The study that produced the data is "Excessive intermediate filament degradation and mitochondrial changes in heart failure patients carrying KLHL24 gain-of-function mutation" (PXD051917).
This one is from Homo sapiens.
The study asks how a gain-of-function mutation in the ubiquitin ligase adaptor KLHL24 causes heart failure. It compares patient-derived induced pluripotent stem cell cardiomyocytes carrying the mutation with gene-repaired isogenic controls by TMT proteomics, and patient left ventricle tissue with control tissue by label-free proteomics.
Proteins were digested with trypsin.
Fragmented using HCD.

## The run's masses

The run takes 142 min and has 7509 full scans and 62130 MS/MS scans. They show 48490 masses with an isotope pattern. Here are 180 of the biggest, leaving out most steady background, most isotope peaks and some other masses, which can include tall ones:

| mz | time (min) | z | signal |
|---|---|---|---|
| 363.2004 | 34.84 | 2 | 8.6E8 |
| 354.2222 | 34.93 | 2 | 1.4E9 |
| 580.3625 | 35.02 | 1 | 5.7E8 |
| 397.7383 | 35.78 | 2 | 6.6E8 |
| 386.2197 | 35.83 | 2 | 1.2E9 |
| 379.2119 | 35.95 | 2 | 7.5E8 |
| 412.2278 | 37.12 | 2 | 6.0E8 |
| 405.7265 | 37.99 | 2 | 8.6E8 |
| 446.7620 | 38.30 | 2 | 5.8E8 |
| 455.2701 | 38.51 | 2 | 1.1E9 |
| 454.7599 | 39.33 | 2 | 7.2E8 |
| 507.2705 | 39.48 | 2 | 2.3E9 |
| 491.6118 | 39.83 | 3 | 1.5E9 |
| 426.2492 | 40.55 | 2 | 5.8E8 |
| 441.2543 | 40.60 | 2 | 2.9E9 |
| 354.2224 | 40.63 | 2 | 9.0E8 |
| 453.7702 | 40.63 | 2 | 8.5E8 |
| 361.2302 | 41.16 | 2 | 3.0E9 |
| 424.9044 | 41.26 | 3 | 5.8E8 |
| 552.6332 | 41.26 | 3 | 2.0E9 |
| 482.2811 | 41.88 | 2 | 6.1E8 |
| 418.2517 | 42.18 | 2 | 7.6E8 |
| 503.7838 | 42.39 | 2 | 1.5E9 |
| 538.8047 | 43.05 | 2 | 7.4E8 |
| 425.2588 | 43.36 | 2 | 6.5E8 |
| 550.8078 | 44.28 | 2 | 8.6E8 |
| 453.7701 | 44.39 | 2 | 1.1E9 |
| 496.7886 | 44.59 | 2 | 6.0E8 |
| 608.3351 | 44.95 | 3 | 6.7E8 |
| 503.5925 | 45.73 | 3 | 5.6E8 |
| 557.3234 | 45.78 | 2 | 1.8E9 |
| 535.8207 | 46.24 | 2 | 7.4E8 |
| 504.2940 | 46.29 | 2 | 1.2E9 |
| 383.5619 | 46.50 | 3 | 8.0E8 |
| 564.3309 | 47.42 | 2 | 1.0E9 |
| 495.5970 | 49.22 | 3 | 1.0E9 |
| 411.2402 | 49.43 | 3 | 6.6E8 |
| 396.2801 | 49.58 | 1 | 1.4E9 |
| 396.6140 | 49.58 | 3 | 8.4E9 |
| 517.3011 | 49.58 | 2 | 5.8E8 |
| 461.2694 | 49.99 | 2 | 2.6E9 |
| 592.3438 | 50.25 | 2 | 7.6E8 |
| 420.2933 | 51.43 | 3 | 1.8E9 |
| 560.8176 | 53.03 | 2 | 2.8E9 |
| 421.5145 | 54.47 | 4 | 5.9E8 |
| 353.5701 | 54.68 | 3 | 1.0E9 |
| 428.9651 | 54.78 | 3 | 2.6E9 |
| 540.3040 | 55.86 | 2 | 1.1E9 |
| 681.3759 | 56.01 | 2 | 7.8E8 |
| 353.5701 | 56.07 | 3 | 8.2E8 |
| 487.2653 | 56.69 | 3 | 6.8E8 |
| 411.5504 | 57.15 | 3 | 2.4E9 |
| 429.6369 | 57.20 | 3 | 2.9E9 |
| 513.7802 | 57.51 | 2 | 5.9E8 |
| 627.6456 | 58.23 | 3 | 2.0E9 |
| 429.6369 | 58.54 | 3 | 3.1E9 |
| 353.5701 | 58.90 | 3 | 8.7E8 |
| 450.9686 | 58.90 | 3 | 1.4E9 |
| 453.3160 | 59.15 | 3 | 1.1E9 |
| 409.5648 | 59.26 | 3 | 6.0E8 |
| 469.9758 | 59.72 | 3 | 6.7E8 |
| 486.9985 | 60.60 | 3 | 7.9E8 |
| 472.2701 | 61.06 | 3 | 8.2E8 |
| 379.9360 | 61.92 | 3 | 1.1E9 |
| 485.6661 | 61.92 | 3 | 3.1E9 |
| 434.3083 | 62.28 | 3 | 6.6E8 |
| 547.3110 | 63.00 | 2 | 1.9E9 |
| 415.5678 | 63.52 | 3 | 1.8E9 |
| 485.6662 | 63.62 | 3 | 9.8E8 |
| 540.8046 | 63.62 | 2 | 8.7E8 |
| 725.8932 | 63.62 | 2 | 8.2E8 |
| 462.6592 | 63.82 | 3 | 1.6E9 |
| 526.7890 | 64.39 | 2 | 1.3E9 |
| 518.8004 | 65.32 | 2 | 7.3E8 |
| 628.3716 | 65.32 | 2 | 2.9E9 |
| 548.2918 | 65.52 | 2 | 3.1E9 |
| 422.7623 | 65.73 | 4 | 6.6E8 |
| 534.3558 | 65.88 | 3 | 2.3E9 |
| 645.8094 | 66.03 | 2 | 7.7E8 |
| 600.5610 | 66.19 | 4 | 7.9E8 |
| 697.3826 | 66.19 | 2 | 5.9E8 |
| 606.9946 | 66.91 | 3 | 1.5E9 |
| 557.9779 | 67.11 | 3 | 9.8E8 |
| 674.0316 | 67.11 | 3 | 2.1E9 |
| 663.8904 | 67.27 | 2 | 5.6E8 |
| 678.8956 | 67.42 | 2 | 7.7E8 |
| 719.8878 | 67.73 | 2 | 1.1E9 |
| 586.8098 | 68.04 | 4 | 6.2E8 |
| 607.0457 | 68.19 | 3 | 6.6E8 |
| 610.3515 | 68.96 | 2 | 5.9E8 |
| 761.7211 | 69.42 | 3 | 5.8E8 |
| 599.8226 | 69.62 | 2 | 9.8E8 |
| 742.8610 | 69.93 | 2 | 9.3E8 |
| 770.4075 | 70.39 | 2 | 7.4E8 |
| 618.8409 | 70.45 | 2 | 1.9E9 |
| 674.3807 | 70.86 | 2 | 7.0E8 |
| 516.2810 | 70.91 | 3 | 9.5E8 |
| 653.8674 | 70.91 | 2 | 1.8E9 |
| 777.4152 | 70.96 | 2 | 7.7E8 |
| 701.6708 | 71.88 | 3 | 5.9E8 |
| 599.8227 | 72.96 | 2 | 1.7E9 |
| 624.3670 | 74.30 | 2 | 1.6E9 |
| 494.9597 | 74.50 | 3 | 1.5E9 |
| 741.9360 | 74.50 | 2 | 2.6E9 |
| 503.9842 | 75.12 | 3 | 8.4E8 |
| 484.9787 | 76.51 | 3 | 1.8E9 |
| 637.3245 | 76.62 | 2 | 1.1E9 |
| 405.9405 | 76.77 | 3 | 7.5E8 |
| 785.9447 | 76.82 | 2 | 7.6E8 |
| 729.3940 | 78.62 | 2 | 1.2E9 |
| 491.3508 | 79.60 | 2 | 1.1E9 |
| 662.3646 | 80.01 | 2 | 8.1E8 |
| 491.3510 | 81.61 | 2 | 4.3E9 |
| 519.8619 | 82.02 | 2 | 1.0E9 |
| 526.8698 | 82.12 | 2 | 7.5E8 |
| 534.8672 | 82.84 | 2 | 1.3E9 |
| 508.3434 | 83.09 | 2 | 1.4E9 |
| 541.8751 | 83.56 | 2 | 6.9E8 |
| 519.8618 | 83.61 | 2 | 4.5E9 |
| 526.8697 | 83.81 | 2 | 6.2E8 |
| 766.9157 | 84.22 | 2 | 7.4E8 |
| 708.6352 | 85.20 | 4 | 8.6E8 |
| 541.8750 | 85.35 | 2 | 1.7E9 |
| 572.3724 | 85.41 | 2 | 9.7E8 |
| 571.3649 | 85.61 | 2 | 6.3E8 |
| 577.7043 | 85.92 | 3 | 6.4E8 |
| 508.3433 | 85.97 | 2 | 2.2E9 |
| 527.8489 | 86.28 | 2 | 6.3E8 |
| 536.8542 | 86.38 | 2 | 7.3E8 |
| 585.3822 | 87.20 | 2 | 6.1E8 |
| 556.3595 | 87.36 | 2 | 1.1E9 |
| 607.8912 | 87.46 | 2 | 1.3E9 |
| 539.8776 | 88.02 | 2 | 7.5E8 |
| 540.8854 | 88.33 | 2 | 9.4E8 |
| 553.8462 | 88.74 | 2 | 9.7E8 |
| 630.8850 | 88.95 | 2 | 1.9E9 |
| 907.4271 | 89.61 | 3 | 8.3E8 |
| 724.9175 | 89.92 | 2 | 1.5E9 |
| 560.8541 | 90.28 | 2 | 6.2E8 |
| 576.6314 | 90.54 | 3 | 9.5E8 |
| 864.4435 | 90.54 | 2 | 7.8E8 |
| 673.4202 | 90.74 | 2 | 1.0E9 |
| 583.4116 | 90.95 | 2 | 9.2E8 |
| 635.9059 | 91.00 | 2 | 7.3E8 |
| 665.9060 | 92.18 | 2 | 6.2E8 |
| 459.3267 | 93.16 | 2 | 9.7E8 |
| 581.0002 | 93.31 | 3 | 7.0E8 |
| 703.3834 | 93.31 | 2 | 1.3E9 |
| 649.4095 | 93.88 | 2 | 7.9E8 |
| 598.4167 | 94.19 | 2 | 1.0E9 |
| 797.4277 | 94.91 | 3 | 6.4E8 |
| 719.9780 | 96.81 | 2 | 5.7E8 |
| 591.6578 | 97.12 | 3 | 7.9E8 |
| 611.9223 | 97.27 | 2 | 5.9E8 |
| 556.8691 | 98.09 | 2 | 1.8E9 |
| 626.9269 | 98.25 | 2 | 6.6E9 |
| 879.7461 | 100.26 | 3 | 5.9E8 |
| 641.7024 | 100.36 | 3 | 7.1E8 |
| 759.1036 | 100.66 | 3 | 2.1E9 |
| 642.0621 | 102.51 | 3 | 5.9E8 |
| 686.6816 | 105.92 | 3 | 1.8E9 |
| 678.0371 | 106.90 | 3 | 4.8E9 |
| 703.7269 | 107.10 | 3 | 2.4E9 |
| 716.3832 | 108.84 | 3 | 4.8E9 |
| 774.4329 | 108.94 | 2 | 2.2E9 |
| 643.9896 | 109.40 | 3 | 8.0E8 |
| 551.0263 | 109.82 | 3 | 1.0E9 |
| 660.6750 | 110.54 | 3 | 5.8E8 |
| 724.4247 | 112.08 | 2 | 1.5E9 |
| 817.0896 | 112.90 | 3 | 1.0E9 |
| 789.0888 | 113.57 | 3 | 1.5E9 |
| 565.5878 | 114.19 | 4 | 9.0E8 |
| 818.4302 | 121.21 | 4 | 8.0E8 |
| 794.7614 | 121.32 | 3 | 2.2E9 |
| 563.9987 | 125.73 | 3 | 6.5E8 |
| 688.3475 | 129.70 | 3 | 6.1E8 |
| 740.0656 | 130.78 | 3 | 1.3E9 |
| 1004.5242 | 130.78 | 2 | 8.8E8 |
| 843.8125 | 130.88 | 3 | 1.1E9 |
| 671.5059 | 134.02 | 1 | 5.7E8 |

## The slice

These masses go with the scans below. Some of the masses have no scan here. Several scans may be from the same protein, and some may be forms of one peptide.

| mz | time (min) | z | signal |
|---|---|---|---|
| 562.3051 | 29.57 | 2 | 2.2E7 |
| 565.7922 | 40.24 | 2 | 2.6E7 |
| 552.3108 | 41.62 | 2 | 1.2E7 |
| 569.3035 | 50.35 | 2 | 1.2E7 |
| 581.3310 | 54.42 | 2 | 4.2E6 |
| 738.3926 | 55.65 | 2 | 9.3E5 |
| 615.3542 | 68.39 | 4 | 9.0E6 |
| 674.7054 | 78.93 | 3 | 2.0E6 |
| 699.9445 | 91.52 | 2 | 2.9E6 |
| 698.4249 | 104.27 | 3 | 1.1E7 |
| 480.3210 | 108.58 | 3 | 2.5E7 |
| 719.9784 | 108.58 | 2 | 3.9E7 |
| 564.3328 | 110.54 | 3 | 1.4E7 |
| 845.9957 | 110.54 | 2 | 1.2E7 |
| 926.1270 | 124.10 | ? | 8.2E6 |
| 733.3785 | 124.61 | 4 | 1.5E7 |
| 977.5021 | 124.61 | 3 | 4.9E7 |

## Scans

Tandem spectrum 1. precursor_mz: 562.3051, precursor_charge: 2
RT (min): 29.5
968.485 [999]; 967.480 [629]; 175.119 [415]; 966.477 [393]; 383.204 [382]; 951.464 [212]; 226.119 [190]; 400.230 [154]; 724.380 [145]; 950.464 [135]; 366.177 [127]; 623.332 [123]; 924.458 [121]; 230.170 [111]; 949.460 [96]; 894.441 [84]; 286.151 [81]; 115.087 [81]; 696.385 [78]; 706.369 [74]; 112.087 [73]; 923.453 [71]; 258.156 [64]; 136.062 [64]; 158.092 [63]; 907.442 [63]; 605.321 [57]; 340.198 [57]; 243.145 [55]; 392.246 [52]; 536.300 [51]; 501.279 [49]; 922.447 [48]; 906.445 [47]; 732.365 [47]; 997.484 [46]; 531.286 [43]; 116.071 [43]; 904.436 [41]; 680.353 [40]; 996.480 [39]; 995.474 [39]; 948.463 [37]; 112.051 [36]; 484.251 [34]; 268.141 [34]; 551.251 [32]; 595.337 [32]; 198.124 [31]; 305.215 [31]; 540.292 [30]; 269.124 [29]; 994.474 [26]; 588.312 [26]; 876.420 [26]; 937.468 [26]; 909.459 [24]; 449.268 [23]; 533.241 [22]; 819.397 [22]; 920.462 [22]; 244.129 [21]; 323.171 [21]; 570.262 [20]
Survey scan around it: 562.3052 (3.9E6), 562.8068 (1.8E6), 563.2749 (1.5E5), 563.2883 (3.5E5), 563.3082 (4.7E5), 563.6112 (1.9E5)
Sequences that fit:
* (tmtpro)-SGSSTPQR: very high, 99%
From: 5'-AMP-activated protein kinase catalytic subunit alpha-2 (PRKAA2, P54646)
Marked peaks: immonium R-NH3 at 112.087 | y1-NH3+ at 158.092 | y1+ at 175.119 | y2-NH3+ at 286.151 | cleaved tag at 305.215 | y3-NH3+ at 383.204 | b1+ at 392.246 | y3+ at 400.230 | b2+ at 449.268 | y4-NH3+ at 484.251 | y4+ at 501.279 | b3+ at 536.300 | y5+ at 588.312 | a4+ at 595.337 | b4-H2O+ at 605.321 | b4+ at 623.332 | a5+ at 696.385 | b5-H2O+ at 706.369 | b5+ at 724.380 | y7+ at 732.365

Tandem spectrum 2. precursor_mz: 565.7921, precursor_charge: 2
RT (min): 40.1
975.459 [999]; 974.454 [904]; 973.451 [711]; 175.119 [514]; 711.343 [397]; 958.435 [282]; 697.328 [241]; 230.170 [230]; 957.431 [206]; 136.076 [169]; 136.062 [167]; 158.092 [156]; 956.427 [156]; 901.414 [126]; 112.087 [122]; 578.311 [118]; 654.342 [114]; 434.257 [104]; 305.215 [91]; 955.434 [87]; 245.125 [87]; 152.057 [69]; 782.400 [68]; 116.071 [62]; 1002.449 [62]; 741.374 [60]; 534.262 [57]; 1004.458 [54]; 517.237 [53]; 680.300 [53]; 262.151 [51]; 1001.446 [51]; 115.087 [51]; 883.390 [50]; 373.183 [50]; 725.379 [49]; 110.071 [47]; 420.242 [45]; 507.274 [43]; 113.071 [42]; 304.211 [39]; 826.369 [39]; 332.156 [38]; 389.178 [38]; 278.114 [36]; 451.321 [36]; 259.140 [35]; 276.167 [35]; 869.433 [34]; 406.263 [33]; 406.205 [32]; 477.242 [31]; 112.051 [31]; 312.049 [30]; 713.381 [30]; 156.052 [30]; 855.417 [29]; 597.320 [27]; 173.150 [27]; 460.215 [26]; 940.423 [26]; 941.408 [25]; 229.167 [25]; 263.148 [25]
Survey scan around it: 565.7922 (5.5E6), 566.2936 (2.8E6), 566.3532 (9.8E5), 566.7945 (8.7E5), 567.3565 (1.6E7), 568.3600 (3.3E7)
Sequences that fit:
* (tmtpro)-EYGAGSSR: very high, 99%
From: Cytoplasmic aconitate hydratase (ACO1, P21399)
Marked peaks: immonium R-NH3 at 112.087 | immonium Y at 136.076 | y1-NH3+ at 158.092 | y1+ at 175.119 | y2-NH3+ at 245.125 | y2+ at 262.151 | cleaved tag at 305.215 | y3-NH3+ at 332.156 | y4-NH3+ at 389.178 | y4+ at 406.205 | a1+ at 406.263 | b1+ at 434.257 | y5-NH3+ at 460.215 | y5+ at 477.242 | y6-NH3+ at 517.237 | y6+ at 534.262 | b2+ at 597.320 | b3+ at 654.342 | y7-NH3+ at 680.300 | y7+ at 697.328 | b4+ at 725.379 | b5+ at 782.400 | b6+ at 869.433

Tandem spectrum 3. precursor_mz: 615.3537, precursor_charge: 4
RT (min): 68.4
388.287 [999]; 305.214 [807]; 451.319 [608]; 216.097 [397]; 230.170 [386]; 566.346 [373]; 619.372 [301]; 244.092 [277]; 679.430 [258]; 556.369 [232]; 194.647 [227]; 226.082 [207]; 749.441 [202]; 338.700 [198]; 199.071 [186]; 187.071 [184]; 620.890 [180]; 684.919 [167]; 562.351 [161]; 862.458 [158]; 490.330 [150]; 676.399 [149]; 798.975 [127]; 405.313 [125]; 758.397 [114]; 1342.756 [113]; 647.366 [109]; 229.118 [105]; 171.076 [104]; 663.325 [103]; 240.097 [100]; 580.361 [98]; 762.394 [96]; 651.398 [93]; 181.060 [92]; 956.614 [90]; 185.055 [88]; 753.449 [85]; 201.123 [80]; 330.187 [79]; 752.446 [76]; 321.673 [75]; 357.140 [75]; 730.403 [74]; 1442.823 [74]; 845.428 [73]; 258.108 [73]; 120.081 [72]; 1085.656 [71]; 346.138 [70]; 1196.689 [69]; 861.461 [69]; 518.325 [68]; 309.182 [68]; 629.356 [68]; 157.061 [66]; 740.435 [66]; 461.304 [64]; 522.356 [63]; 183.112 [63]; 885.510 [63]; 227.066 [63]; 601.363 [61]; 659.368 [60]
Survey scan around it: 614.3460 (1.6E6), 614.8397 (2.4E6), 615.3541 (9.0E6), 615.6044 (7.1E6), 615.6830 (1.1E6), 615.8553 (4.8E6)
Sequences that fit:
* NEK(tmtpro)GEVEQEK(tmtpro)LDK(tmtpro): very high, 99%
From: Plasma membrane calcium-transporting ATPase 4 (ATP2B4, P23634)
Marked peaks: a2+ at 216.097 | b2-H2O+ at 226.082 | b2-NH3+ at 227.066 | b2+ at 244.092 | cleaved tag at 305.214 | b3-NH3++ at 330.187 | b3++ at 338.700 | y1+ at 451.319 | y4++ at 556.369 | y2+ at 566.346 | internal EK(tmtpro)G-H2O at 601.363 | internal EK(tmtpro)G at 619.372 | y5++ at 620.890 | b3-NH3+ at 659.368 | b3+ at 676.399 | y3+ at 679.430 | y6++ at 684.919 | y7-H2O++ at 740.435 | y7++ at 749.441 | y8++ at 798.975 | b5-NH3+ at 845.428 | b5+ at 862.458

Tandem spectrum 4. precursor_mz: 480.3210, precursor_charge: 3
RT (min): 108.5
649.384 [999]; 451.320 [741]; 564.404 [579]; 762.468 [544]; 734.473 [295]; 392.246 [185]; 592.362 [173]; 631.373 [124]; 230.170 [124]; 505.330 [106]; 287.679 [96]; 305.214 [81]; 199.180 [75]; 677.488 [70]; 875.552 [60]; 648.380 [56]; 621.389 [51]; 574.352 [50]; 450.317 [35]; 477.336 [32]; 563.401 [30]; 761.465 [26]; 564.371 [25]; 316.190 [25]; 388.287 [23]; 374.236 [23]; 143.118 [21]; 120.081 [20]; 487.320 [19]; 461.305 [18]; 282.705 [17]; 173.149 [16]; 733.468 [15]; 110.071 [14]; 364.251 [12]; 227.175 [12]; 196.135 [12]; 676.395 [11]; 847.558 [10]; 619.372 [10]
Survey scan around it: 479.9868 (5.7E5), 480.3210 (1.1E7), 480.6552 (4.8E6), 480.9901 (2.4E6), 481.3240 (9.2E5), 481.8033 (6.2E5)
Sequences that fit:
* (tmtpro)-SLSGLILK(tmtpro): very high, 99%
From: Transportin-1 (TNPO1, Q92973) (or a close relative)
Marked peaks: internal LI-CO at 199.180 | internal LI at 227.175 | y2++ at 282.705 | cleaved tag at 305.214 | a1+ at 364.251 | b1+ at 392.246 | y1+ at 451.320 | a2+ at 477.336 | b2-H2O+ at 487.320 | b2+ at 505.330 | a3+ at 564.371 | y2+ at 564.404 | b3-H2O+ at 574.352 | b3+ at 592.362 | a4+ at 621.389 | b4-H2O+ at 631.373 | b4+ at 649.384 | y3+ at 677.488 | a5+ at 734.473 | b5+ at 762.468 | a6+ at 847.558 | b6+ at 875.552

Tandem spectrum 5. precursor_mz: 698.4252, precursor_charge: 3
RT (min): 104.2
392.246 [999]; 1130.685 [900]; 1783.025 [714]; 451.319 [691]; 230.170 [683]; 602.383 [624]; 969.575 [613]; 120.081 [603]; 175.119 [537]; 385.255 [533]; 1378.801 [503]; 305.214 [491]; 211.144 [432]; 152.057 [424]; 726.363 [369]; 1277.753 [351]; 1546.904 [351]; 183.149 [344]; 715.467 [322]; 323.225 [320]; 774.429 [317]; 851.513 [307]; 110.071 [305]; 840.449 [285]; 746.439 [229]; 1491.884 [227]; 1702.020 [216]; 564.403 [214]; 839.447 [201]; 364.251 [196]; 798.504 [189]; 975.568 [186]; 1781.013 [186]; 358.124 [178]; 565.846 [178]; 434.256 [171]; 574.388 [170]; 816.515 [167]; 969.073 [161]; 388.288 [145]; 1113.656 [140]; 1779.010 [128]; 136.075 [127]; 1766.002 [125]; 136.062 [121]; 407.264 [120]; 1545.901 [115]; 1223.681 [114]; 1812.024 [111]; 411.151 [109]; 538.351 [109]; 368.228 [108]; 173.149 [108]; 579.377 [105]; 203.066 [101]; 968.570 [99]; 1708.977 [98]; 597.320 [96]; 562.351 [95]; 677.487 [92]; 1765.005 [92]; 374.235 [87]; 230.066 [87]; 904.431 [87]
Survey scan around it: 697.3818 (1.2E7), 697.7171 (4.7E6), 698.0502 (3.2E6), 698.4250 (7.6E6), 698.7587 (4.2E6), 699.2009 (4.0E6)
Sequences that fit:
* (tmtpro)-SPLLTFPSK(tmtpro)EPLR: very high, 99%
From: Phosphatidylinositol 4-kinase alpha (PI4KA, P42356)
Marked peaks: immonium F at 120.081 | y1+ at 175.119 | internal PL-CO at 183.149 | internal PL at 211.144 | cleaved tag at 305.214 | a1+ at 364.251 | y3-NH3+ at 368.228 | y3+ at 385.255 | b1+ at 392.246 | internal K(tmtpro)E at 562.351 | y7++ at 565.846 | a3+ at 574.388 | b3+ at 602.383 | b4+ at 715.467 | y10++ at 746.439 | b5-H2O+ at 798.504 | b5+ at 816.515 | y12++ at 851.513 | y7-NH3+ at 1113.656 | y7+ at 1130.685 | y8+ at 1277.753 | y9+ at 1378.801 | y10+ at 1491.884 | y12+ at 1702.020

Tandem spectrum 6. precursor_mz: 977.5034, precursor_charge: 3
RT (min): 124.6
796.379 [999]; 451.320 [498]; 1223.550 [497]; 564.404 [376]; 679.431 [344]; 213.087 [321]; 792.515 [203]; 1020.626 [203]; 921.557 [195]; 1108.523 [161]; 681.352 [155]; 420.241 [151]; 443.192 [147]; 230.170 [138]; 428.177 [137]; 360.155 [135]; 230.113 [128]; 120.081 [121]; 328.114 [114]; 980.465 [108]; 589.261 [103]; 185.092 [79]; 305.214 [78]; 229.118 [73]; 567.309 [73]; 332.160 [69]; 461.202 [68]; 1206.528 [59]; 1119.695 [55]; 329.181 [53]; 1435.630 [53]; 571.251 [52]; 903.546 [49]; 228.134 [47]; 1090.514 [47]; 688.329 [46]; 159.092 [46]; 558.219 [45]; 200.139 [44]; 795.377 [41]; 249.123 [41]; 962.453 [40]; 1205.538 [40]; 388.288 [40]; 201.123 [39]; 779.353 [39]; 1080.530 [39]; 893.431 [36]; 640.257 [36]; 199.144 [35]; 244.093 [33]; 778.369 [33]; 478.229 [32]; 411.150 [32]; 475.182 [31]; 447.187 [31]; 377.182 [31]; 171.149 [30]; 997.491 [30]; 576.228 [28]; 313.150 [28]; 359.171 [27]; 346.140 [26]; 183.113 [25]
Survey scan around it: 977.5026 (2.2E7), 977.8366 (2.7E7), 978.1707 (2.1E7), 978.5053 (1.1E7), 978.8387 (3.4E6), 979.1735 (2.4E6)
Sequences that fit:
* (tmtpro)-DFNDPSQDPDFTQVVELDLK(tmtpro): very high, 99%
From: Cytoplasmic aconitate hydratase (ACO1, P21399)
Marked peaks: immonium F at 120.081 | internal VV-CO at 171.149 | internal PS at 185.092 | internal VV at 199.144 | internal QV-CO at 200.139 | internal VE-CO at 201.123 | internal DP at 213.087 | internal QV at 228.134 | internal VE at 229.118 | internal TQ at 230.113 | internal QD at 244.093 | internal FT at 249.123 | cleaved tag at 305.214 | internal PSQ at 313.150 | internal DPD at 328.114 | internal TQV at 329.181 | internal FTQ-H2O at 359.171 | internal PDF at 360.155 | internal FTQ at 377.182 | b1+ at 420.241 | internal DPSQ at 428.177 | y1+ at 451.320 | internal PDFT at 461.202 | internal DPDF at 475.182 | y2+ at 564.404 | b2+ at 567.309 | internal PDFTQ at 589.261 | internal PSQDPD at 640.257 | y3+ at 679.431 | b3+ at 681.352 | internal PDFTQV at 688.329 | b4-H2O+ at 778.369 | b4-NH3+ at 779.353 | y4+ at 792.515 | b4+ at 796.379 | b5+ at 893.431 | y5-H2O+ at 903.546 | y5+ at 921.557 | b6-H2O+ at 962.453 | b6+ at 980.465 | y6+ at 1020.626 | a7+ at 1080.530 | b7-H2O+ at 1090.514 | b7+ at 1108.523 | y7+ at 1119.695 | b8-H2O+ at 1205.538 | b8-NH3+ at 1206.528 | b8+ at 1223.550 | b10+ at 1435.630

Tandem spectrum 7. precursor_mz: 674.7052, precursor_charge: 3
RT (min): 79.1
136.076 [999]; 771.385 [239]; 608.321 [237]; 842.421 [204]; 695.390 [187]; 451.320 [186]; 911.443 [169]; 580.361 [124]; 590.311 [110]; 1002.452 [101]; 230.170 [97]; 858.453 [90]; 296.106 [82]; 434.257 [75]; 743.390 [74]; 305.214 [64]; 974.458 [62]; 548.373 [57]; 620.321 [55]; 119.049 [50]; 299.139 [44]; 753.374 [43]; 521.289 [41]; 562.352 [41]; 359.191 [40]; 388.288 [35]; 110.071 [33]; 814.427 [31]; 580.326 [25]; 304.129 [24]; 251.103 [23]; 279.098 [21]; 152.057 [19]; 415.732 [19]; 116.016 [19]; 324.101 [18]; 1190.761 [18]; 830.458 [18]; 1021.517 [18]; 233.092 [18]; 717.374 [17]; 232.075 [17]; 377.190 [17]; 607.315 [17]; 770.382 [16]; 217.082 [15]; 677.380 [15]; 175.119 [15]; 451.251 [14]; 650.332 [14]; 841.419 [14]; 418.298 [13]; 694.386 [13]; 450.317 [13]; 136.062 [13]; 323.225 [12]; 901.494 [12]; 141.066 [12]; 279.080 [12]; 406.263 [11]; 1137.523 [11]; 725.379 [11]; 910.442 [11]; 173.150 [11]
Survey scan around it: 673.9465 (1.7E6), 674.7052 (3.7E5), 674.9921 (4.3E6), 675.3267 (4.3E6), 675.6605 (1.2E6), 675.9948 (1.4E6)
Sequences that fit:
* (tmtpro)-EADPLAASEASQPK(tmtpro): high, 90%
From: Phosphatidylinositol 4-kinase alpha (PI4KA, P42356) (or a close relative)
Marked peaks: cleaved tag at 305.214 | a1+ at 406.263 | b1+ at 434.257 | y1+ at 451.320 | y2+ at 548.373 | b3+ at 620.321 | b4+ at 717.374 | b5+ at 830.458 | b6+ at 901.494

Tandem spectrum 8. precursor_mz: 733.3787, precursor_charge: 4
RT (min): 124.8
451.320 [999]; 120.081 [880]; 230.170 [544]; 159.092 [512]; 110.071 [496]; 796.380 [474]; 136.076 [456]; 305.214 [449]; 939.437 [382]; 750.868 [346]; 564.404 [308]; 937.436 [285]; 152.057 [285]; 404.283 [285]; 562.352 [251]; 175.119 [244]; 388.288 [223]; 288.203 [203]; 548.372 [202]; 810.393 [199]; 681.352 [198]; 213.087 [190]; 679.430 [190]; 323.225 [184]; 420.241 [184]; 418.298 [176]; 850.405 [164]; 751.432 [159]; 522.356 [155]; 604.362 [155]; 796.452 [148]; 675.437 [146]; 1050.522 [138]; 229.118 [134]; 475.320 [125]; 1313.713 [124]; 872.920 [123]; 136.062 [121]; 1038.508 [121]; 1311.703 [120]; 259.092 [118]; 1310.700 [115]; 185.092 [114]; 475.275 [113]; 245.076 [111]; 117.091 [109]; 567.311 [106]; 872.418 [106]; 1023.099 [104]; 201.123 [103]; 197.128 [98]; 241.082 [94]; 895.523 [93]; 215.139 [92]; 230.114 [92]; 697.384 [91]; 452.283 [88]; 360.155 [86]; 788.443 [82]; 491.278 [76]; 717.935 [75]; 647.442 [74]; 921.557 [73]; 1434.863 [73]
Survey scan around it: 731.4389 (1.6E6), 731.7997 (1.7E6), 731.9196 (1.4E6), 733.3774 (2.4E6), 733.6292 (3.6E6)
The same neutral mass as scan 6, at another charge and at about the same time. Recurring here: scan 6's b1+, b2+, b3+, b4+, y1+, y2+, y3+ and y5+.
Sequences that fit:
* (tmtpro)-DFNDPSQDPDFTQVVELDLK(tmtpro): high, 90%
From: Cytoplasmic aconitate hydratase (ACO1, P21399)
Marked peaks: immonium F at 120.081 | cleaved tag at 305.214 | internal PDF at 360.155 | b1+ at 420.241 | y1+ at 451.320 | y2+ at 564.404 | b2+ at 567.311 | y3+ at 679.430 | b3+ at 681.352 | b4+ at 796.380 | y5+ at 921.557

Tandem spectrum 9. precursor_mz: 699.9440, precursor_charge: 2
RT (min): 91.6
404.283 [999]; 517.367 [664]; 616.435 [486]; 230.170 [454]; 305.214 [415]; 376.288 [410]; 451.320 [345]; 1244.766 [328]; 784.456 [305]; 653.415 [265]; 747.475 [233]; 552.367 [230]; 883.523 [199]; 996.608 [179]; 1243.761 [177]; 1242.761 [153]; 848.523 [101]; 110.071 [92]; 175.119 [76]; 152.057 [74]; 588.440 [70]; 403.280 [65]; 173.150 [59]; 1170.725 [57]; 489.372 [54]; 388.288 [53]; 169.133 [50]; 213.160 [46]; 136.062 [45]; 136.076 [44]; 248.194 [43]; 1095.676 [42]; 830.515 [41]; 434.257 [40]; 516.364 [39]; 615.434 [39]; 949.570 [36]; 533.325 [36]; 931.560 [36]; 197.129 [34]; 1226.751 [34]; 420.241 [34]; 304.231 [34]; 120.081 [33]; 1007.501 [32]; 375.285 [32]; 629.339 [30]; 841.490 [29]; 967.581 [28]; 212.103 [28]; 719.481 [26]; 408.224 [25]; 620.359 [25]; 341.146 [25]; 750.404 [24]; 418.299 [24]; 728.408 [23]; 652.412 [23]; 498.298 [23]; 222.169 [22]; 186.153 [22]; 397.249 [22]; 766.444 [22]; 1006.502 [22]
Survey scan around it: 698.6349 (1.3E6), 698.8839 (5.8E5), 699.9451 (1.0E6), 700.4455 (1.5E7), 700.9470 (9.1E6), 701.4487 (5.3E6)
Sequences that fit:
* (tmtpro)-VQTITTK(tmtpro): high, 85%
From: DNA (cytosine-5)-methyltransferase 3B (DNMT3B, Q9UBC3)
Marked peaks: cleaved tag at 305.214 | a1+ at 376.288 | b1+ at 404.283 | y1+ at 451.320 | y2+ at 552.367 | y3+ at 653.415
Probable co-eluting peptide: (tmtpro)-VIVMTTK(tmtpro) (2+, m/z 700.45): b2+ at 517.367 | b3+ at 616.435 | b4+ at 747.475 | y4+ at 784.456 | b5+ at 848.523 | y5+ at 883.523 | b6+ at 949.570 | y6+ at 996.608

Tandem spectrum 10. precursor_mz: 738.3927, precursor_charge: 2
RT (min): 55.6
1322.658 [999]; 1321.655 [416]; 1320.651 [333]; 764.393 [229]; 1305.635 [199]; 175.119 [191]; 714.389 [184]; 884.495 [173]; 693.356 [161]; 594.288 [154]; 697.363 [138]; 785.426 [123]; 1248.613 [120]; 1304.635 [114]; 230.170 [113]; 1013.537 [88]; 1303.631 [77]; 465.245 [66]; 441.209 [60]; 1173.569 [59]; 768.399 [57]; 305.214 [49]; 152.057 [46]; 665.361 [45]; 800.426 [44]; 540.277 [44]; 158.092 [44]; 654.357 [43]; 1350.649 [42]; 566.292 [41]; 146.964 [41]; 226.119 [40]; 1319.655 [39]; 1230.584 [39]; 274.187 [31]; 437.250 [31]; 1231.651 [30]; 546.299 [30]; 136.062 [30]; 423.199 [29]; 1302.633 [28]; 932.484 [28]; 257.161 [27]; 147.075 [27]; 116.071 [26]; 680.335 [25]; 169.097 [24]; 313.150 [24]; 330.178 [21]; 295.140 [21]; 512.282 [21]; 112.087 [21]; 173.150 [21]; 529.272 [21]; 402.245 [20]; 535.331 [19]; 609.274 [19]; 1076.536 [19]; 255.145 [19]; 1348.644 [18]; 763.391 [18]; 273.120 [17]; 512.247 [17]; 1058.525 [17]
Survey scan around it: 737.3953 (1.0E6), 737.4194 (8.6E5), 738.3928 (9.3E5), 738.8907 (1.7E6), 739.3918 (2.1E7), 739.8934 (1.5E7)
Sequences that fit:
* (tmtpro)-NAADSSVPSAPR: high, 90%
From: Kunitz-type protease inhibitor 2 (SPINT2, O43291)
Marked peaks: immonium R-NH3 at 112.087 | y1-NH3+ at 158.092 | y1+ at 175.119 | y2-NH3+ at 255.145 | cleaved tag at 305.214 | y11++ at 529.272 | b5+ at 763.391 | y8+ at 800.426
Probable co-eluting peptide: (tmtpro)-C(cam)EVAPAGSQVR (2+, m/z 739.39): y2+ at 274.187 | y3+ at 402.245 | y5+ at 546.299 | b2+ at 594.288 | b3+ at 693.356 | y7+ at 714.389 | b4+ at 764.393 | y8+ at 785.426 | y9+ at 884.495 | b6+ at 932.484 | y10+ at 1013.537 | b8+ at 1076.536

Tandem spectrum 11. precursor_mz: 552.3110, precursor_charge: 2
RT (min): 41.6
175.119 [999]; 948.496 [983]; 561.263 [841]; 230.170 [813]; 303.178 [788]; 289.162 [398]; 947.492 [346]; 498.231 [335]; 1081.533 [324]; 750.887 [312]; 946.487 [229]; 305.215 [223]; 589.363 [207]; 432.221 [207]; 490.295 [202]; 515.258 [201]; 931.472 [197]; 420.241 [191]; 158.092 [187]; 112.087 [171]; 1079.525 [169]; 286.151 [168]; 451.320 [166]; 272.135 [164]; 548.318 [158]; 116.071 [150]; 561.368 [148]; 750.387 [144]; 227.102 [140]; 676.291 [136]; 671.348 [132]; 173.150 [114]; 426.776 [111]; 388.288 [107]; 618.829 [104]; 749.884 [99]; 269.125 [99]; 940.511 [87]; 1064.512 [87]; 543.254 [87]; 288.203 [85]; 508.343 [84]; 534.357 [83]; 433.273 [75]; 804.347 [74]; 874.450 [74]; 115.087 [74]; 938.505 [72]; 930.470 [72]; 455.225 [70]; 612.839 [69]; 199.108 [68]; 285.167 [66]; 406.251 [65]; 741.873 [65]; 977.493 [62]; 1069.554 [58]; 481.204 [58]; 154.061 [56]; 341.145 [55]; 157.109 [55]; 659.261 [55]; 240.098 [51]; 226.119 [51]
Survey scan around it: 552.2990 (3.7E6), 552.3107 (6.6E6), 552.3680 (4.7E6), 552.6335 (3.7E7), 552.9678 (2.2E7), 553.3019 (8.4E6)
Sequences that fit:
* (tmtpro)-QGVPENR: very high, 98%
From: Plasma membrane calcium-transporting ATPase 4 (ATP2B4, P23634)
Marked peaks: immonium R-NH3 at 112.087 | y1-H2O+ at 157.109 | y1-NH3+ at 158.092 | y1+ at 175.119 | y2-NH3+ at 272.135 | y2+ at 289.162 | cleaved tag at 305.215 | internal PEN at 341.145 | b1+ at 433.273 | b2+ at 490.295 | y4-NH3+ at 498.231 | y4+ at 515.258 | a3+ at 561.368 | b3+ at 589.363 | y6+ at 671.348
Probable co-eluting peptide: (tmtpro)-DK(tmtpro)QDEEQR (3+, m/z 552.63): y2+ at 303.178 | y3+ at 432.221 | y4+ at 561.263 | y5+ at 676.291 | y6+ at 804.347

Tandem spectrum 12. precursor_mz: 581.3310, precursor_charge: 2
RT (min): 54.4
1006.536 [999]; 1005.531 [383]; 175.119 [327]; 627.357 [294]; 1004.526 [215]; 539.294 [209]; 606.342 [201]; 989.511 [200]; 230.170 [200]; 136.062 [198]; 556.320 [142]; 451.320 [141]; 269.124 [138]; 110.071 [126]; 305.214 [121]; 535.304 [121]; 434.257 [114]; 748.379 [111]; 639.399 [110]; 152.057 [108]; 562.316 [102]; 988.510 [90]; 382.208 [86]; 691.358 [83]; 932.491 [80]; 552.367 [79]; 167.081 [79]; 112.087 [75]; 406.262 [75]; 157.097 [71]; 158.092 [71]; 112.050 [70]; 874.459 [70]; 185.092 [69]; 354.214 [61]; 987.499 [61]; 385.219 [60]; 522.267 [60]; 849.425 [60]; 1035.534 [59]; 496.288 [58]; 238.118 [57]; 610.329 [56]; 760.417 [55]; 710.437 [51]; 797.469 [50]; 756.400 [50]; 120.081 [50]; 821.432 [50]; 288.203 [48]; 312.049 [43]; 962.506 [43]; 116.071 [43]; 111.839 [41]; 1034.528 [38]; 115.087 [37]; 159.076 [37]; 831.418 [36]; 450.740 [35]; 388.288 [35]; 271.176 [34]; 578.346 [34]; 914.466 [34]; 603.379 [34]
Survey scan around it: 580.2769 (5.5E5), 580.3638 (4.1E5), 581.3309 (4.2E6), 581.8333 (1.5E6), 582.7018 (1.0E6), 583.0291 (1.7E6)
Sequences that fit:
* (tmtpro)-TEAPGNLR: very high, 99%
From: GATOR2 complex protein WDR59 (WDR59, Q6PJI9)
Marked peaks: immonium R-NH3 at 112.087 | y1-NH3+ at 158.092 | y1+ at 175.119 | internal PGN at 269.124 | y2-NH3+ at 271.176 | y2+ at 288.203 | cleaved tag at 305.214 | internal PGNL at 382.208 | y3-NH3+ at 385.219 | b1+ at 406.262 | b2+ at 535.304 | y5-NH3+ at 539.294 | y5+ at 556.320 | a3+ at 578.346 | b3+ at 606.342 | y6-NH3+ at 610.329 | y6+ at 627.357 | y7+ at 756.400 | b5+ at 760.417 | b6+ at 874.459
Probable co-eluting peptide: (tmtpro)-EQEGTPSASTK(tmtpro) (3+, m/z 581.65): y1+ at 451.320 | y2+ at 552.367 | b2+ at 562.316 | y3+ at 639.399 | b3+ at 691.358 | y4+ at 710.437 | b4+ at 748.379 | y5+ at 797.469 | b5+ at 849.425

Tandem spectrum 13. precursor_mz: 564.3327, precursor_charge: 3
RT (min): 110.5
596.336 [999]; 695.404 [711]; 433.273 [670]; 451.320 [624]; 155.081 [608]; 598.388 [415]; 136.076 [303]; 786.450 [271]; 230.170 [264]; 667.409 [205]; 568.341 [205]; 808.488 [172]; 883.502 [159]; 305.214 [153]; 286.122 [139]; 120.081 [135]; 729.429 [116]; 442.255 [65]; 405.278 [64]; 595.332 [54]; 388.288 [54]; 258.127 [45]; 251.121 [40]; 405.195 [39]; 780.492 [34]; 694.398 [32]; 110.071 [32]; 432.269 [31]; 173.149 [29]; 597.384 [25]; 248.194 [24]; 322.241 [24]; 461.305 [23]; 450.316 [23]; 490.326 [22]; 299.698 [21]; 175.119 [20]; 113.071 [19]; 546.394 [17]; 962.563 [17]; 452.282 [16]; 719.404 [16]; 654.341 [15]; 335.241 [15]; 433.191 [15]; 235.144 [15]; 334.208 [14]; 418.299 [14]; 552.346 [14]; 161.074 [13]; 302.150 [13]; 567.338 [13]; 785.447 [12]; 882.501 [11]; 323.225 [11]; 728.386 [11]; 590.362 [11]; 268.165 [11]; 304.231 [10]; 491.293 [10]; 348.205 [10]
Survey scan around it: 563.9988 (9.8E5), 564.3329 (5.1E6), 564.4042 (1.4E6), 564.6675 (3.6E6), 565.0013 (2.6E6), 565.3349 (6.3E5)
Sequences that fit:
* (tmtpro)-QYVIPGMFK(tmtpro): very high, 99%
From: Cytoplasmic aconitate hydratase (ACO1, P21399)
Marked peaks: immonium F at 120.081 | immonium Y at 136.076 | internal PG at 155.081 | internal IPG at 268.165 | internal PGM at 286.122 | y2++ at 299.698 | cleaved tag at 305.214 | a1+ at 405.278 | internal PGMF at 433.191 | b1+ at 433.273 | y5++ at 442.255 | y1+ at 451.320 | a2+ at 568.341 | b2+ at 596.336 | y2+ at 598.388 | a3+ at 667.409 | b3+ at 695.404 | y3+ at 729.429 | a4+ at 780.492 | y4+ at 786.450 | b4+ at 808.488 | y5+ at 883.502 | b6+ at 962.563

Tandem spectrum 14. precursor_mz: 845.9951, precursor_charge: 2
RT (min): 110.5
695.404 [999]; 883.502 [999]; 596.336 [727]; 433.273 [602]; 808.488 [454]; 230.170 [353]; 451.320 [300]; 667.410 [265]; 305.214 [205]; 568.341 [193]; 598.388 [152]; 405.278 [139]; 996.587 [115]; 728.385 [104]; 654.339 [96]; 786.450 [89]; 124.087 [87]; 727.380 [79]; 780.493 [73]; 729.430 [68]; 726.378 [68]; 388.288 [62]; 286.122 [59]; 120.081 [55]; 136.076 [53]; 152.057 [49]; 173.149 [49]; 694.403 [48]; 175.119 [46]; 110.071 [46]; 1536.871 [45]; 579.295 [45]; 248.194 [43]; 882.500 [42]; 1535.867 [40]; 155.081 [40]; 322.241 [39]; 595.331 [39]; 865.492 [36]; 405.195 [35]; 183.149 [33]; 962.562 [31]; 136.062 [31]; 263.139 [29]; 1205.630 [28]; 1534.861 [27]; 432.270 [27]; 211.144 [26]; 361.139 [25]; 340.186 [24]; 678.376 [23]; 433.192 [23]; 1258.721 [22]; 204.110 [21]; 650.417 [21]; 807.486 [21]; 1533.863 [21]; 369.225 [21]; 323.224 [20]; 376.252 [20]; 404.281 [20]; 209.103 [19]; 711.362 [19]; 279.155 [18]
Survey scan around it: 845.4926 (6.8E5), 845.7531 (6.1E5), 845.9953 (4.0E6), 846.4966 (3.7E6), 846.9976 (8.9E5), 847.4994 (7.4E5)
The same neutral mass as scan 13, in a different charge state and at about the same time. Recurring here: that scan's b3+, b4+, b6+, y1+, y2+, y3+, y4+ and y5+.
Sequences that fit:
* (tmtpro)-QYVIPGMFK(tmtpro): very high, 99%
From: Cytoplasmic aconitate hydratase (ACO1, P21399)
Marked peaks: immonium F at 120.081 | immonium Y at 136.076 | internal PG at 155.081 | internal IP-CO at 183.149 | internal IP at 211.144 | internal YV at 263.139 | internal PGM at 286.122 | cleaved tag at 305.214 | a1+ at 405.278 | internal PGMF at 433.192 | b1+ at 433.273 | y1+ at 451.320 | a2+ at 568.341 | b2+ at 596.336 | y2+ at 598.388 | a3+ at 667.410 | b3-NH3+ at 678.376 | b3+ at 695.404 | y3+ at 729.430 | a4+ at 780.493 | y4+ at 786.450 | b4+ at 808.488 | y5+ at 883.502 | b6+ at 962.562 | y6+ at 996.587 | y8+ at 1258.721

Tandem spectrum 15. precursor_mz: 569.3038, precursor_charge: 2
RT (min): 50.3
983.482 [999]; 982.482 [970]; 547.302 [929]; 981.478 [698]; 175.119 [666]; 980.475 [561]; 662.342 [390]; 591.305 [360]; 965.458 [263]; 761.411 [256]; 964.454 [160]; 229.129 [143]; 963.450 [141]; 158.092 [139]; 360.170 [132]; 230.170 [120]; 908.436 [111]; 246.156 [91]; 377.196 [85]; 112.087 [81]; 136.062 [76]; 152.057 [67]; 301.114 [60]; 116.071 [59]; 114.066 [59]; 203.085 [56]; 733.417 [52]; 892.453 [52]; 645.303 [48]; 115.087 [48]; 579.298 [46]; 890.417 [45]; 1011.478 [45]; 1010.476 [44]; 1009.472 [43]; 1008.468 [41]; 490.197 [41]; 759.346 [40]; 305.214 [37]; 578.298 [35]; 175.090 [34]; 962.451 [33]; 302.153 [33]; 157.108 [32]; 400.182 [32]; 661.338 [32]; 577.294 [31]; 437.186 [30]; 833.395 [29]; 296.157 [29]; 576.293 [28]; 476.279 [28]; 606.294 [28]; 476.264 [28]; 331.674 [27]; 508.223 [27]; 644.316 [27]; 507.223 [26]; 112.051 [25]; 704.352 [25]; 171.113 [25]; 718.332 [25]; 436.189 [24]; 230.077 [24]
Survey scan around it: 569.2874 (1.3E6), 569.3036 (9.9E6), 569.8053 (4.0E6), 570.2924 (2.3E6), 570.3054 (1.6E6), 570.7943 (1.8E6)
Sequences that fit:
* (tmtpro)-GNDAVMAR: very high, 99%
From: Cytoplasmic aconitate hydratase (ACO1, P21399)
Marked peaks: immonium R-NH3 at 112.087 | y1-H2O+ at 157.108 | y1-NH3+ at 158.092 | y1+ at 175.119 | y2-NH3+ at 229.129 | y2+ at 246.156 | internal NDA at 301.114 | internal AVM at 302.153 | cleaved tag at 305.214 | y3-NH3+ at 360.170 | y3+ at 377.196 | internal NDAV at 400.182 | y4+ at 476.264 | b2+ at 476.279 | y5+ at 547.302 | b3+ at 591.305 | y6-H2O+ at 644.316 | y6-NH3+ at 645.303 | b4+ at 662.342 | a5+ at 733.417 | y7-NH3+ at 759.346 | b5+ at 761.411 | b6+ at 892.453

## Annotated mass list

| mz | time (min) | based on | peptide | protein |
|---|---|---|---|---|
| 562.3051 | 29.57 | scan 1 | (tmtpro)-SGSSTPQR | PRKAA2 |
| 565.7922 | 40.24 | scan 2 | (tmtpro)-EYGAGSSR | ACO1 |
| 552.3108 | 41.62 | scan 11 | (tmtpro)-QGVPENR | ATP2B4 |
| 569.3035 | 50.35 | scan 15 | (tmtpro)-GNDAVMAR | ACO1 |
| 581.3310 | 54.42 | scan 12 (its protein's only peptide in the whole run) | (tmtpro)-TEAPGNLR | WDR59 (rests on one peptide) |
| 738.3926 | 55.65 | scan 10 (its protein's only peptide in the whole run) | (tmtpro)-NAADSSVPSAPR | SPINT2 (rests on one peptide) |
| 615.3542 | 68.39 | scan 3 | NEK(tmtpro)GEVEQEK(tmtpro)LDK(tmtpro) | ATP2B4 |
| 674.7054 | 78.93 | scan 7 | (tmtpro)-EADPLAASEASQPK(tmtpro) | PI4KA (or a close relative) |
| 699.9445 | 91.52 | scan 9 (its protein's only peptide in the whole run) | (tmtpro)-VQTITTK(tmtpro) | DNMT3B (rests on one peptide) |
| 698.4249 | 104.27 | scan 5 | (tmtpro)-SPLLTFPSK(tmtpro)EPLR | PI4KA |
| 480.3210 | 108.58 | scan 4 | (tmtpro)-SLSGLILK(tmtpro) | TNPO1 (or a close relative) |
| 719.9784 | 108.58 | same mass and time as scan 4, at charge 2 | (tmtpro)-SLSGLILK(tmtpro) | TNPO1 (or a close relative) |
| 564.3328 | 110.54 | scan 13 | (tmtpro)-QYVIPGMFK(tmtpro) | ACO1 |
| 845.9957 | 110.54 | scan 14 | (tmtpro)-QYVIPGMFK(tmtpro) | ACO1 |
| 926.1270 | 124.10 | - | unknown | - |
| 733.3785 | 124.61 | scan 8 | (tmtpro)-DFNDPSQDPDFTQVVELDLK(tmtpro) | ACO1 |
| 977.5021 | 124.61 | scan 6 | (tmtpro)-DFNDPSQDPDFTQVVELDLK(tmtpro) | ACO1 |

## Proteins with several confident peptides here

- Scans 2, 6, 8, 13, 14 and 15: 4 peptides of Cytoplasmic aconitate hydratase (ACO1, P21399). These scans cover residues 345-364, 602-610, 714-721 and 773-780 of its 889 residues.
- Scans 3 and 11: 2 peptides of Plasma membrane calcium-transporting ATPase 4 (ATP2B4, P23634). These scans cover residues 304-310 and 733-745 of its 1241 residues.
- Scans 5 and 7: 2 peptides of Phosphatidylinositol 4-kinase alpha (PI4KA, P42356). These scans cover residues 830-842 and 1273-1286 of its 2102 residues. 1 of the peptides could also come from a close relative.